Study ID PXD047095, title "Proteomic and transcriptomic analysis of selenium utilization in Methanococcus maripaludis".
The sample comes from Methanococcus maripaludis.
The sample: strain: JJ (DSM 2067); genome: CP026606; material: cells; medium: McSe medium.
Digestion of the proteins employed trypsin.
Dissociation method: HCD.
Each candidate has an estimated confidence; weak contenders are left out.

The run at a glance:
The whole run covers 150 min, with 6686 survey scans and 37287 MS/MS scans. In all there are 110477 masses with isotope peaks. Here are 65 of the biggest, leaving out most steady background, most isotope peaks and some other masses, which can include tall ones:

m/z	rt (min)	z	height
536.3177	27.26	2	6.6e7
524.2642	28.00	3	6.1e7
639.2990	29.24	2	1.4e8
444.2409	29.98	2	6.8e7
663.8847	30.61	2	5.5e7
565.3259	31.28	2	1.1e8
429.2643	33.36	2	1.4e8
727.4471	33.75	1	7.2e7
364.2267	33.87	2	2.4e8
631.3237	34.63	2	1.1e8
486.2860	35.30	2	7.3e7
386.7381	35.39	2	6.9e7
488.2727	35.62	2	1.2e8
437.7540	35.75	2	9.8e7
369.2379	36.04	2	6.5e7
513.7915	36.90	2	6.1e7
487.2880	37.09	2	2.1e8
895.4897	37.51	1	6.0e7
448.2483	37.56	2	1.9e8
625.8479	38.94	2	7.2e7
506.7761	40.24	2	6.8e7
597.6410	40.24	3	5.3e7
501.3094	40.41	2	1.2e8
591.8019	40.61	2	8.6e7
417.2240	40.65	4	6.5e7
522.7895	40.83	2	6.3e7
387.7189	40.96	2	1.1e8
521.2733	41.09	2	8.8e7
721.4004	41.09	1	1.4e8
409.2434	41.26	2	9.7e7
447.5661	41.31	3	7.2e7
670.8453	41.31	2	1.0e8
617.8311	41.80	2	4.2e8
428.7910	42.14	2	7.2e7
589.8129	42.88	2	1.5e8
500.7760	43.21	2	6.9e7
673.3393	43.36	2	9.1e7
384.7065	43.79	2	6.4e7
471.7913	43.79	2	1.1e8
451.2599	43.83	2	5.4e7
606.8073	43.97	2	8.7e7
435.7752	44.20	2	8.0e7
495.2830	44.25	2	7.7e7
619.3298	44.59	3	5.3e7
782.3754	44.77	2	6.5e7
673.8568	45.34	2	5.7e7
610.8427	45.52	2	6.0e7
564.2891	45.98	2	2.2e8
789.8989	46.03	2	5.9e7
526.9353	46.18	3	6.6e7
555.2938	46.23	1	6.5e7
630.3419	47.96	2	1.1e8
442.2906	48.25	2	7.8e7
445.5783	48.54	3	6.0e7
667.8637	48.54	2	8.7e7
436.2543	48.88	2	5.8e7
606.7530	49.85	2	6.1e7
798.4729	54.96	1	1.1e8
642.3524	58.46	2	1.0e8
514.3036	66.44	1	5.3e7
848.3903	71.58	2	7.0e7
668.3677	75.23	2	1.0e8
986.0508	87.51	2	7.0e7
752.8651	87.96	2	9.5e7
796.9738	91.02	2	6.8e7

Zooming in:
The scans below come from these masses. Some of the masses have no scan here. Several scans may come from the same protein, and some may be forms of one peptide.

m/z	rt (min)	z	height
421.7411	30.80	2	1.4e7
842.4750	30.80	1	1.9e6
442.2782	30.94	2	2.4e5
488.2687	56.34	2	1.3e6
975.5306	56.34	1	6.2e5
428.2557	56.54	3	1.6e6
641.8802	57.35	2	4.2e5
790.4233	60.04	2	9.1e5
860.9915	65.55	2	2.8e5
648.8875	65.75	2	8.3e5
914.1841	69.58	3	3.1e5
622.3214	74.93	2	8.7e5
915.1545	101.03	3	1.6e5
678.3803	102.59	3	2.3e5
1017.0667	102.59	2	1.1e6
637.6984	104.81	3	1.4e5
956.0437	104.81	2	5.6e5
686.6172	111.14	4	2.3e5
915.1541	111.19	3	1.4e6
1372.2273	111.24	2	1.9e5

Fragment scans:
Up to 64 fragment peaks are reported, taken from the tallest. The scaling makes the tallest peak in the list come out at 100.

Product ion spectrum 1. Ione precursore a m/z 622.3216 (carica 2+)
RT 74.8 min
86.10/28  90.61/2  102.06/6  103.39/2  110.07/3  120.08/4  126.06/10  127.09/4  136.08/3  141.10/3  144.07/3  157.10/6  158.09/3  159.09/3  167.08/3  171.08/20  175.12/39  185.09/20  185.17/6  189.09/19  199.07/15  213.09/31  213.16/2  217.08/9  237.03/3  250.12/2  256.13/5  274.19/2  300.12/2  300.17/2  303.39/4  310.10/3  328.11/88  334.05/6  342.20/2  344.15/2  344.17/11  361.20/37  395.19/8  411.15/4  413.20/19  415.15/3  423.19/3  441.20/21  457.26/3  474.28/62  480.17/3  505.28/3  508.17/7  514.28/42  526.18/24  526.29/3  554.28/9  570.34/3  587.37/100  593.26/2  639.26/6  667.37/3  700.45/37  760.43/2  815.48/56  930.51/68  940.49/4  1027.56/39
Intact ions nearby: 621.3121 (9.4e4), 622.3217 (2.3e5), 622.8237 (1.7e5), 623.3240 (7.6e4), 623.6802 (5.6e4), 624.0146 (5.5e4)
Ion assignments:
  86.10 L/I immonium
  102.06 a1
  157.10 SP-CO internal
  158.09 y1-NH3
  159.09 W immonium
  167.08 SP-H2O internal
  175.12 y1
  185.09 SP internal
  189.09 a2
  199.07 b2-H2O
  213.09 PD internal
  217.08 b2
  300.12 SPD internal
  300.17 IW internal
  328.11 PDD internal
  342.20 DII internal
  344.15 DDI internal
  344.17 y2-NH3
  361.20 y2
  411.15 b4-H2O
  415.15 SPDD internal
  441.20 PDDI internal
  457.26 y3-NH3
  474.28 y3
  505.28 y8-H2O++
  514.28 y8++
  526.18 b5-H2O
  554.28 PDDII internal
  570.34 y4-NH3
  587.37 y4
  639.26 b6-H2O
  667.37 PDDIII internal
  700.45 y5
  815.48 y6
  930.51 y7
  1027.56 y8
Top candidate: ESPDDIIIWR (99%)
From: Hydroxymethylbilane synthase (HNP85_000573, A0A8T4H2I5)

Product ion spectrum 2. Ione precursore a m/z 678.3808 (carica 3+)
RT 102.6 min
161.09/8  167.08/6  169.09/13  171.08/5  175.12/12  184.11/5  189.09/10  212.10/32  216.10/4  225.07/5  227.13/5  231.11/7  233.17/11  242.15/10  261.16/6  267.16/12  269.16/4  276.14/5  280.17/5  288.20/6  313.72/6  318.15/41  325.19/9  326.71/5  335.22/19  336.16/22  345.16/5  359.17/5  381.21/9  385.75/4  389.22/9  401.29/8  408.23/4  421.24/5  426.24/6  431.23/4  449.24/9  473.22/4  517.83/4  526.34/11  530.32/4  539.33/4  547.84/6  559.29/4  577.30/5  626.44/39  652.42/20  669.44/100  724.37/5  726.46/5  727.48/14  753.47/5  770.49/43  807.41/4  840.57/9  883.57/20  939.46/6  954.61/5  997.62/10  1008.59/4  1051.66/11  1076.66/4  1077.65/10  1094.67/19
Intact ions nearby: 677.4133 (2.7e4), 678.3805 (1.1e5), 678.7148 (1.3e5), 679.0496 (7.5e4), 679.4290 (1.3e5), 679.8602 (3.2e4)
Ion assignments:
  161.09 a2
  171.08 b2-H2O
  175.12 y1
  184.11 NP-CO internal
  189.09 b2
  212.10 NP internal
  216.10 TN internal
  233.17 FL-CO internal
  242.15 LQ internal
  261.16 FL internal
  269.16 PK(+43.01) internal
  276.14 QF internal
  288.20 y2
  318.15 b3-H2O
  325.19 PNL internal
  326.71 y5-NH3++
  335.22 y5++
  336.16 b3
  385.75 y6++
  389.22 FLQ internal
  401.29 y3
  421.24 a4
  426.24 PNLT internal
  431.23 b4-H2O
  449.24 b4
  539.33 y9-NH3++
  547.84 y9++
  559.29 b5-H2O
  577.30 b5
  652.42 y5-NH3
  669.44 y5
  724.37 b6
  753.47 y6-NH3
  770.49 y6
  807.41 b7-H2O
  883.57 y7
  939.46 b8
  997.62 y8
  1076.66 y9-H2O
  1077.65 y9-NH3
  1094.67 y9
Top candidate: TSFLQFTNPNLTPK(+43.01)LLR (90%)
From: Hydroxymethylbilane synthase (HNP85_000573, A0A8T4H2I5)

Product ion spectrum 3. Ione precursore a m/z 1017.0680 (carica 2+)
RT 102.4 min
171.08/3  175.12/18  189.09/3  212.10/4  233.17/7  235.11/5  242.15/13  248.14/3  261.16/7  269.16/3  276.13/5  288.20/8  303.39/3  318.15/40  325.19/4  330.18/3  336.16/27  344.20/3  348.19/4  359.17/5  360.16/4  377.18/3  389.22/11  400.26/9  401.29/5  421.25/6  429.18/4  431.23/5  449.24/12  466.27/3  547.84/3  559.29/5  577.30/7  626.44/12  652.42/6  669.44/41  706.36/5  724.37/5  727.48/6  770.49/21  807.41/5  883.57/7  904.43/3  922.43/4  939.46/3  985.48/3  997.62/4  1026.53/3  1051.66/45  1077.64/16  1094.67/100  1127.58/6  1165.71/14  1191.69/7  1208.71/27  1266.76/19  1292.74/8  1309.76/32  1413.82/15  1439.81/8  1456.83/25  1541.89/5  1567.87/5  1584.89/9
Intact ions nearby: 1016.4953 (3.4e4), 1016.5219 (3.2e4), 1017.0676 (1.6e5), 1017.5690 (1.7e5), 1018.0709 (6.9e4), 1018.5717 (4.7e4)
Same neutral mass as scan 2, at another charge and at about the same time. Shared peaks include that scan's y2, y3, y5, y6, y7, y8, y9 and y9++.
Ion assignments:
  171.08 b2-H2O
  175.12 y1
  189.09 b2
  212.10 NP internal
  233.17 FL-CO internal
  235.11 SF internal
  242.15 LQ internal
  248.14 QF-CO internal
  261.16 FL internal
  269.16 PK(+43.01) internal
  276.13 QF internal
  288.20 y2
  318.15 b3-H2O
  325.19 PNL internal
  330.18 SFL-H2O internal
  336.16 b3
  348.19 SFL internal
  359.17 QFT-H2O internal
  377.18 QFT internal
  389.22 FLQ internal
  401.29 y3
  421.25 a4
  431.23 b4-H2O
  449.24 b4
  547.84 y9++
  559.29 b5-H2O
  577.30 b5
  652.42 y5-NH3
  669.44 y5
  706.36 b6-H2O
  724.37 b6
  770.49 y6
  807.41 b7-H2O
  883.57 y7
  922.43 b8-NH3
  939.46 b8
  997.62 y8
  1077.64 y9-NH3
  1094.67 y9
  1191.69 y10-NH3
  1208.71 y10
  1292.74 y11-NH3
  1309.76 y11
  1439.81 y12-NH3
  1456.83 y12
  1567.87 y13-NH3
  1584.89 y13
Top candidate: TSFLQFTNPNLTPK(+43.01)LLR (90%)
From: Hydroxymethylbilane synthase (HNP85_000573, A0A8T4H2I5)

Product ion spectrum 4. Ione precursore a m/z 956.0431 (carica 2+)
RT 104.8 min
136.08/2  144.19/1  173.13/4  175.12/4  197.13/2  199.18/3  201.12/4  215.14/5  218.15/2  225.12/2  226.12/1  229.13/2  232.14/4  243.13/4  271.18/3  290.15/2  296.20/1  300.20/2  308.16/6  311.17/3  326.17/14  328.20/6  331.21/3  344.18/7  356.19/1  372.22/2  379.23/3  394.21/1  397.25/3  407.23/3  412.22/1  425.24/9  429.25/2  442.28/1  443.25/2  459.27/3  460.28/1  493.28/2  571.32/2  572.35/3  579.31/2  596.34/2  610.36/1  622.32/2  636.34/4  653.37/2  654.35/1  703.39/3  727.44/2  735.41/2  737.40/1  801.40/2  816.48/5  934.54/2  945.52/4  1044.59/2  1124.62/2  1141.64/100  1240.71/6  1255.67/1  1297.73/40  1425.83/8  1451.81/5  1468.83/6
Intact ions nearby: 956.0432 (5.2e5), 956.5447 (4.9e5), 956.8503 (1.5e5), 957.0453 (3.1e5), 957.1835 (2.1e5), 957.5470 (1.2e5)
Ion assignments:
  173.13 TV-CO internal
  175.12 y1
  197.13 VP internal
  201.12 TV internal
  215.14 a2
  225.12 b2-H2O
  229.13 K(+43.01)G internal
  232.14 y2
  243.13 b2
  271.18 VK(+43.01) internal
  296.20 VPV internal
  326.17 b3-H2O
  328.20 VK(+43.01)G internal
  331.21 y3
  344.18 b3
  372.22 TVK(+43.01) internal
  425.24 b4-H2O
  429.25 TVK(+43.01)G internal
  443.25 b4
  459.27 y4
  571.32 y10++
  572.35 y5
  596.34 b5-H2O
  653.37 b6-H2O
  654.35 b6-NH3
  703.39 y6
  816.48 y7
  945.52 y8
  1044.59 y9
  1124.62 y10-NH3
  1141.64 y10
  1240.71 y11
  1297.73 y12
  1451.81 y13-NH3
  1468.83 y13
Top candidate: EITVK(+43.01)GVPVELMLQVGR (90%)
From: Methyl-coenzyme M reductase subunit D (HNP85_001271, A0A7J9NQX4)

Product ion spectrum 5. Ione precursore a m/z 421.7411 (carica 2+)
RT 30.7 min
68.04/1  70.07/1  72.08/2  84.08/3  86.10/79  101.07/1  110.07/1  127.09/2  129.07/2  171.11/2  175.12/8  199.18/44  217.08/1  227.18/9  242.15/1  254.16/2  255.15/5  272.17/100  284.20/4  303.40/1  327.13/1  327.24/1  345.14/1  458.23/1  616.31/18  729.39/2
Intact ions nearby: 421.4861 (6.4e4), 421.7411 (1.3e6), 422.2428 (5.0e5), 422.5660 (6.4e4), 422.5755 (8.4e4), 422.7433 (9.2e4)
Ion assignments:
  70.07 P immonium
  86.10 L/I immonium
  101.07 GA-CO internal
  129.07 GA internal
  171.11 LG internal
  175.12 y1
  199.18 a2
  217.08 TD internal
  227.18 b2
  242.15 LGA internal
  254.16 y2-H2O
  255.15 y2-NH3
  272.17 y2
  284.20 b3
  345.14 GATD internal
  616.31 y6
  729.39 y7
Top candidate: LLGATDPR (99%)
From: Methyl-coenzyme M reductase subunit D (HNP85_001271, A0A7J9NQX4)

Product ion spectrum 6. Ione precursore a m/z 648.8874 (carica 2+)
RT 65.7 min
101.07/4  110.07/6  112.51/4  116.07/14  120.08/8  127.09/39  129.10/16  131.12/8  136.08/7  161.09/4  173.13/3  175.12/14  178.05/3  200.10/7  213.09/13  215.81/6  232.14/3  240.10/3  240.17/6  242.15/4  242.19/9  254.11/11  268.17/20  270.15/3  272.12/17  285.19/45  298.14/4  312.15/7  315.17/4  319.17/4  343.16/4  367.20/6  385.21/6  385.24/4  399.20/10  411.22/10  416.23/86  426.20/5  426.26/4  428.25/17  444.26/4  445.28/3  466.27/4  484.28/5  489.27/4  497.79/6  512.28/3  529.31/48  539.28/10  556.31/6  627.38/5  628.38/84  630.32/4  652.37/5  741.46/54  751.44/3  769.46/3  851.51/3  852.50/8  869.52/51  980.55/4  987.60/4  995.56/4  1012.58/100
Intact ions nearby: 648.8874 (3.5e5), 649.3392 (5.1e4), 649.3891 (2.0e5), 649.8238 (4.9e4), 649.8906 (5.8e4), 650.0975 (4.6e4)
Ion assignments:
  101.07 Q immonium
  175.12 y1
  232.14 y2
  242.15 QI internal
  319.17 y3
  399.20 y4-NH3
  411.22 b3-NH3
  416.23 y4
  426.26 y8-H2O++
  428.25 b3
  512.28 y5-NH3
  529.31 y5
  539.28 b4-NH3
  556.31 b4
  628.38 y6
  652.37 b5-NH3
  741.46 y7
  751.44 b6-NH3
  851.51 y8-H2O
  852.50 y8-NH3
  869.52 y8
  980.55 y9-H2O
Top candidate: (+57.02)-LKEQIVLPSGR (65%)
From: Large ribosomal subunit protein uL1 (rpl1, Q6M0L0), if the peptide is right

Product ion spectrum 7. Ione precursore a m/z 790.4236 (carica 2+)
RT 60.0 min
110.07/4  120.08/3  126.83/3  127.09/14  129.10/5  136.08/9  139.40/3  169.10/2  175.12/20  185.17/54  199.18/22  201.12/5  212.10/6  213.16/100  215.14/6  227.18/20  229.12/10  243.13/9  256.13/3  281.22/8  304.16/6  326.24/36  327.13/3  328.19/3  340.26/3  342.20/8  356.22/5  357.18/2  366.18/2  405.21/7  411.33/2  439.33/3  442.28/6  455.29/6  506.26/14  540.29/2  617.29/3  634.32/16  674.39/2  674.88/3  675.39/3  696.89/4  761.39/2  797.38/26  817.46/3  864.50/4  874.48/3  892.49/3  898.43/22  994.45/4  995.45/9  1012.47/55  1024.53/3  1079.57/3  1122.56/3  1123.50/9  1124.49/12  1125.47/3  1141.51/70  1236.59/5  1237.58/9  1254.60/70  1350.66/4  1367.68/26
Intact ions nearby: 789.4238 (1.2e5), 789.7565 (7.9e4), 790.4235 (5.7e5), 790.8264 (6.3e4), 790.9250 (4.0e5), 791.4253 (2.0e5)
Ion assignments:
  136.08 Y immonium
  175.12 y1
  185.17 a2
  199.18 LI-CO internal
  213.16 b2
  215.14 LE-CO internal
  227.18 LI internal
  243.13 LE internal
  304.16 y2
  326.24 b3
  340.26 LIL internal
  356.22 ILE internal
  357.18 LEN internal
  405.21 y3
  411.33 a4
  439.33 b4
  506.26 y4
  617.29 y5-NH3
  634.32 y5
  797.38 y6
  898.43 y7
  995.45 y8-NH3
  1012.47 y8
  1123.50 y9-H2O
  1124.49 y9-NH3
  1141.51 y9
  1236.59 y10-H2O
  1237.58 y10-NH3
  1254.60 y10
  1350.66 y11-NH3
  1367.68 y11
Top candidate: VLILENTYQTTER (99%)
From: Polyamine aminopropyltransferase (speE, A0A8T4H2W2)

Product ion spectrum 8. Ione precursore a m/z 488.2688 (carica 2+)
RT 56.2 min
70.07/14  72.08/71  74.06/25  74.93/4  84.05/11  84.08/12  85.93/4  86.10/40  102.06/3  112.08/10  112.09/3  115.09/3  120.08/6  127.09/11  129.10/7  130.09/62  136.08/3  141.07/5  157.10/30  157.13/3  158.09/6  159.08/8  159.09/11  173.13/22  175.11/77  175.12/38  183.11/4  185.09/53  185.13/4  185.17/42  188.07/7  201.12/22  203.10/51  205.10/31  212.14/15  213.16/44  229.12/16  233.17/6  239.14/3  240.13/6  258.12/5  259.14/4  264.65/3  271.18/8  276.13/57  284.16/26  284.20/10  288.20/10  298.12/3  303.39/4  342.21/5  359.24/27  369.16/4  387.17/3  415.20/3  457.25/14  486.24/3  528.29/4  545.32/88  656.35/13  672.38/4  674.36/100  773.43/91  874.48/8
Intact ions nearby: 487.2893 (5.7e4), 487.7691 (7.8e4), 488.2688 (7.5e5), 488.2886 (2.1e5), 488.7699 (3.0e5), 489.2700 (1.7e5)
Ion assignments:
  72.08 V immonium
  74.06 a1
  84.05 E-H2O immonium
  86.10 L/I immonium
  102.06 E immonium
  112.09 R-NH3 immonium
  157.13 AL-CO internal
  158.09 y1-NH3
  159.09 W immonium
  173.13 TV-CO internal
  175.11 a2
  175.12 y1
  183.11 TV-H2O internal
  185.09 b2-H2O
  185.13 AL internal
  201.12 TV internal
  203.10 b2
  229.12 VE internal
  258.12 WA internal
  264.65 y4-NH3++
  271.18 y2-NH3
  284.16 b3-H2O
  288.20 y2
  342.21 y3-NH3
  359.24 y3
  369.16 EWA-H2O internal
  387.17 EWA internal
  415.20 VEW internal
  486.24 VEWA internal
  528.29 y4-NH3
  545.32 y4
  656.35 y5-H2O
  674.36 y5
  773.43 y6
  874.48 y7
Top candidate: TTVEWALR (99%)
From: 4Fe-4S ferredoxin-type domain-containing protein (HNP94_000933, A0A7J9PKZ9)

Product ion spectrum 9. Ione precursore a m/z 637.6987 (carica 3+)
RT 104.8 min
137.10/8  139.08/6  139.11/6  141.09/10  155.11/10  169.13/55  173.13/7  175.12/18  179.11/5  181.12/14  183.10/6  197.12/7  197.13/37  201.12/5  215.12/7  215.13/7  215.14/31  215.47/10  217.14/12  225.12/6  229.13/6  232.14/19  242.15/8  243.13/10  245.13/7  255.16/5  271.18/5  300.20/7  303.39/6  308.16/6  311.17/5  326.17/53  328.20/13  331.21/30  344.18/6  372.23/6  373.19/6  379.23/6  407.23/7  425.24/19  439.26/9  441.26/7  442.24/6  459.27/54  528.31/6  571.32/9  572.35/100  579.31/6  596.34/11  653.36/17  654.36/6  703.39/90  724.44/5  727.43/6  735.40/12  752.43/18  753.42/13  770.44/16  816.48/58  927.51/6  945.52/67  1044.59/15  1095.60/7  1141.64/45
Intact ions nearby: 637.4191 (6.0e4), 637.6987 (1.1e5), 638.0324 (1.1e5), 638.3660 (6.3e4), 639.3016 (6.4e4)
The same neutral mass as scan 4, in a different charge state and at about the same time. The peaks in common include scan 4's y4, y5, y6, y7, y8, y9, y10 and y10++.
Ion assignments:
  169.13 VP-CO internal
  173.13 TV-CO internal
  175.12 y1
  197.13 VP internal
  201.12 TV internal
  215.12 y2-NH3
  215.14 a2
  217.14 LM-CO internal
  225.12 b2-H2O
  229.13 K(+43.01)G internal
  232.14 y2
  242.15 LQ internal
  243.13 b2
  245.13 LM internal
  271.18 VK(+43.01) internal
  326.17 b3-H2O
  328.20 VK(+43.01)G internal
  331.21 y3
  344.18 b3
  372.23 TVK(+43.01) internal
  373.19 MLQ internal
  425.24 b4-H2O
  439.26 PVEL internal
  441.26 y4-H2O
  442.24 y4-NH3
  459.27 y4
  571.32 y10++
  572.35 y5
  596.34 b5-H2O
  653.36 b6-H2O
  703.39 y6
  752.43 b7-H2O
  753.42 b7-NH3
  770.44 b7
  816.48 y7
  927.51 y8-H2O
  945.52 y8
  1044.59 y9
  1095.60 b10
  1141.64 y10
Top candidate: EITVK(+43.01)GVPVELMLQVGR (90%)
From: Methyl-coenzyme M reductase subunit D (HNP85_001271, A0A7J9NQX4)

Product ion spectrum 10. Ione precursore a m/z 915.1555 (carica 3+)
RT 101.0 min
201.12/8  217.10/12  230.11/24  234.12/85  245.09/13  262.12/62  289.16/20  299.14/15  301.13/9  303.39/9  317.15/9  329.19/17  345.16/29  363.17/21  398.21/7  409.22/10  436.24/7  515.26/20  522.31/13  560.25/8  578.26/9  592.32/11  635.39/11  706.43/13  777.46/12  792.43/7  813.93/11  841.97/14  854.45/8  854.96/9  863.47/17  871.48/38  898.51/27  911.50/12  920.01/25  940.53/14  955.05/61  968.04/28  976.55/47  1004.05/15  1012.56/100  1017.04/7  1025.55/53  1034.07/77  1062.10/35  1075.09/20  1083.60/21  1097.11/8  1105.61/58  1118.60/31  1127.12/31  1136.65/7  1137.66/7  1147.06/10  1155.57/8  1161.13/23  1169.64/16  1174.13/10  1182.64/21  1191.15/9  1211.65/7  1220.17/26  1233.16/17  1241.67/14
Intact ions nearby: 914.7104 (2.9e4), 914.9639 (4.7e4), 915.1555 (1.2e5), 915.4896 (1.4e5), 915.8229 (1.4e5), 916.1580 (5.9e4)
Ion assignments:
  201.12 LS internal
  230.11 TQ internal
  234.12 a2
  245.09 b2-NH3
  262.12 b2
  289.16 y2
  299.14 TQS-H2O internal
  317.15 TQS internal
  345.16 b3-H2O
  363.17 b3
  436.24 y7++
  515.26 y4
  560.25 b5-H2O
  578.26 b5
  813.93 y13++
  854.45 y7-NH3
  854.96 y14-NH3++
  863.47 y14++
  871.48 y7
  911.50 y15-NH3++
  920.01 y15++
  968.04 y16-NH3++
  976.55 y16++
  1025.55 y17-NH3++
  1034.07 y17++
  1075.09 y18-NH3++
  1083.60 y18++
  1118.60 y19-NH3++
  1127.12 y19++
  1182.64 y20-NH3++
  1191.15 y20++
  1233.16 y21-NH3++
  1241.67 y21++
Top candidate: NFTQSVDLIVNLK(+43.01)ELDLSRPENR (65%)
From: Large ribosomal subunit protein uL1 (rpl1, Q6M0L0), if the peptide is right

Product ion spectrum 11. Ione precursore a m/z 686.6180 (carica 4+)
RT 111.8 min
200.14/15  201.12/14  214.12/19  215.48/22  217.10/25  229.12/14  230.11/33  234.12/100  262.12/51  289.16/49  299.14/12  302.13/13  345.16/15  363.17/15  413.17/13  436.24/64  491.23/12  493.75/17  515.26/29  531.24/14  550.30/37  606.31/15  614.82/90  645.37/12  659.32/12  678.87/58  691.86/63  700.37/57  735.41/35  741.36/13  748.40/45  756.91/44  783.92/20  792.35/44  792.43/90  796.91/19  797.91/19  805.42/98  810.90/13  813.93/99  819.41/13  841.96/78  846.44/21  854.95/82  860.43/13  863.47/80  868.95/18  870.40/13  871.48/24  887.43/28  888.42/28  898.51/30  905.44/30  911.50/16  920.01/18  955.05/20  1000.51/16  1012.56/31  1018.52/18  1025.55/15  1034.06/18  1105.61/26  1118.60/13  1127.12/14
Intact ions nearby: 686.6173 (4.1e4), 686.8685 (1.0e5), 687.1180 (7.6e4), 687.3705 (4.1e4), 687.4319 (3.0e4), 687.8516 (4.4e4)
Ion assignments:
  201.12 LS internal
  214.12 VN internal
  229.12 DL internal
  230.11 TQ internal
  234.12 a2
  262.12 b2
  289.16 y2
  302.13 SVD internal
  345.16 b3-H2O
  363.17 b3
  436.24 y7++
  491.23 b4
  493.75 y8++
  515.26 y4
  550.30 y9++
  606.31 y10-NH3++
  614.82 y10++
  659.32 b6-H2O
  691.86 y11-NH3++
  700.37 y11++
  741.36 y6-NH3
  748.40 y12-NH3++
  756.91 y12++
  792.35 b7
  805.42 y13-NH3++
  813.93 y13++
  854.95 y14-NH3++
  863.47 y14++
  871.48 y7
  887.43 b8-H2O
  888.42 b8-NH3
  905.44 b8
  911.50 y15-NH3++
  920.01 y15++
  1000.51 b9-H2O
  1018.52 b9
  1025.55 y17-NH3++
  1034.06 y17++
  1118.60 y19-NH3++
  1127.12 y19++
Top candidate: NFTQSVDLIVNLK(+43.01)ELDLSRPENR (90%)
From: Large ribosomal subunit protein uL1 (rpl1, Q6M0L0)

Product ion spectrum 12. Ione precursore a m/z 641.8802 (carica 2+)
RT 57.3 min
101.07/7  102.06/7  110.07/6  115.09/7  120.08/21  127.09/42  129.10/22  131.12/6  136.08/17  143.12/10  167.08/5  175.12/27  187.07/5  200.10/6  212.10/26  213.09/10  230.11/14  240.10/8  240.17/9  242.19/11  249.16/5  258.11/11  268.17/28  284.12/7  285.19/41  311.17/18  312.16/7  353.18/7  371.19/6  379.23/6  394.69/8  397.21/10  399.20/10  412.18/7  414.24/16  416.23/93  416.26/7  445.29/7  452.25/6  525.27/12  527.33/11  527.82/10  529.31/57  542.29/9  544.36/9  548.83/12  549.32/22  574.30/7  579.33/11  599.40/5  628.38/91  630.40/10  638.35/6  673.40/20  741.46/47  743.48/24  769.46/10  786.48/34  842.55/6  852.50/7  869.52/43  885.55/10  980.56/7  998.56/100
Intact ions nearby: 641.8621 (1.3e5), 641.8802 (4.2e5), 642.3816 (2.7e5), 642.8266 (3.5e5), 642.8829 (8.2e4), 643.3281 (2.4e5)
Ion assignments:
  101.07 Q immonium
  102.06 E immonium
  175.12 y1
  230.11 EQ-CO internal
  240.10 EQ-H2O internal
  258.11 EQ internal
  268.17 b2-NH3
  285.19 b2
  353.18 EQI-H2O internal
  371.19 EQI internal
  397.21 b3-NH3
  399.20 y4-NH3
  414.24 b3
  416.23 y4
  525.27 b4-NH3
  529.31 y5
  542.29 b4
  628.38 y6
  638.35 b5-NH3
  741.46 y7
  852.50 y8-NH3
  869.52 y8
  980.56 y9-H2O
  998.56 y9
Top candidate: LK(+43.01)EQIVLPSGR (90%)
From: Large ribosomal subunit protein uL1 (rpl1, Q6M0L0)

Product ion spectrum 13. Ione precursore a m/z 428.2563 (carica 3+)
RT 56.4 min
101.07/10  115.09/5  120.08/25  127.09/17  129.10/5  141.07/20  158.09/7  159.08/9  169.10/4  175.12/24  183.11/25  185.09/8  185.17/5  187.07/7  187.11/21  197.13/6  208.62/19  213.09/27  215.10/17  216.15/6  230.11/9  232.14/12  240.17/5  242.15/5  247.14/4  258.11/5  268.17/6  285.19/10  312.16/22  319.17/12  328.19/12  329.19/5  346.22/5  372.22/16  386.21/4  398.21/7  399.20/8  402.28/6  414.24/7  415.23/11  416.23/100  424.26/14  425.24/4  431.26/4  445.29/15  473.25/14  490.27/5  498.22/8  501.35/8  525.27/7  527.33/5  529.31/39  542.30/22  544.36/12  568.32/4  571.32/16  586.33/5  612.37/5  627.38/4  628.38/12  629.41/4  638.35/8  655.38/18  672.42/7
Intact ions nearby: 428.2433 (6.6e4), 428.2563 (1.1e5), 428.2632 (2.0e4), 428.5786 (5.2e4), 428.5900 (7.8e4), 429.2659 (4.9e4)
Ion assignments:
  101.07 Q immonium
  158.09 y1-NH3
  175.12 y1
  185.09 PS internal
  208.62 y4++
  230.11 EQ-CO internal
  232.14 y2
  242.15 QI internal
  258.11 EQ internal
  268.17 b2-NH3
  285.19 b2
  319.17 y3
  399.20 y4-NH3
  414.24 b3
  416.23 y4
  525.27 b4-NH3
  529.31 y5
  542.30 b4
  627.38 a5
  628.38 y6
  638.35 b5-NH3
  655.38 b5
Top candidate: LK(+43.01)EQIVLPSGR (50%); or (+43.01)-LKEQIVLPSGR (40%)
Localization is not certain.
From: Large ribosomal subunit protein uL1 (rpl1, Q6M0L0)

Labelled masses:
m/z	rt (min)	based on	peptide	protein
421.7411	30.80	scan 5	LLGATDPR	Methyl-coenzyme M reductase subunit D (A0A7J9NQX4)
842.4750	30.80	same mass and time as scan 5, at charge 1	LLGATDPR	Methyl-coenzyme M reductase subunit D (A0A7J9NQX4)
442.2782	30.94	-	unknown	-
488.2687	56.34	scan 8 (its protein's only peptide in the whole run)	TTVEWALR	4Fe-4S ferredoxin-type domain-containing protein (A0A7J9PKZ9) (rests on one peptide)
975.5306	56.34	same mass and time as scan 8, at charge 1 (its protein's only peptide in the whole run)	TTVEWALR	4Fe-4S ferredoxin-type domain-containing protein (A0A7J9PKZ9) (rests on one peptide)
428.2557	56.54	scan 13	LK(+43.01)EQIVLPSGR (site uncertain)	rpl1
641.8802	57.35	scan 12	LK(+43.01)EQIVLPSGR	rpl1
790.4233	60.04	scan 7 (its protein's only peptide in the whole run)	VLILENTYQTTER	speE (rests on one peptide)
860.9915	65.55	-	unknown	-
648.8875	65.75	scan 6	(+57.02)-LKEQIVLPSGR (uncertain)	rpl1, if the peptide is right
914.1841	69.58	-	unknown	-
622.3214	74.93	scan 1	ESPDDIIIWR	Hydroxymethylbilane synthase (A0A8T4H2I5)
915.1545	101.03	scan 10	NFTQSVDLIVNLK(+43.01)ELDLSRPENR (uncertain)	rpl1, if the peptide is right
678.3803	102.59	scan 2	TSFLQFTNPNLTPK(+43.01)LLR	Hydroxymethylbilane synthase (A0A8T4H2I5)
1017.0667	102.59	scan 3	TSFLQFTNPNLTPK(+43.01)LLR	Hydroxymethylbilane synthase (A0A8T4H2I5)
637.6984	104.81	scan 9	EITVK(+43.01)GVPVELMLQVGR	Methyl-coenzyme M reductase subunit D (A0A7J9NQX4)
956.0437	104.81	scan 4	EITVK(+43.01)GVPVELMLQVGR	Methyl-coenzyme M reductase subunit D (A0A7J9NQX4)
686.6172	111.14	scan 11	NFTQSVDLIVNLK(+43.01)ELDLSRPENR	rpl1
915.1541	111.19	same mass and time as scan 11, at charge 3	NFTQSVDLIVNLK(+43.01)ELDLSRPENR	rpl1
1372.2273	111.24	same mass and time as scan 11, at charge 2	NFTQSVDLIVNLK(+43.01)ELDLSRPENR	rpl1

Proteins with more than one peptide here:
- Scans 1, 2 and 3: 2 peptides of Hydroxymethylbilane synthase (HNP85_000573, A0A8T4H2I5). These scans cover residues 96-105 and 127-143 of its 304 residues.
- Scans 4, 5 and 9: 2 peptides of Methyl-coenzyme M reductase subunit D (HNP85_001271, A0A7J9NQX4). These scans cover residues 61-77 and 135-142 of its 159 residues.
- Scans 11, 12 and 13: 2 peptides of Large ribosomal subunit protein uL1 (rpl1, Q6M0L0). These scans cover residues 21-54 of its 213 residues. Scans 6 and 10 may belong here too.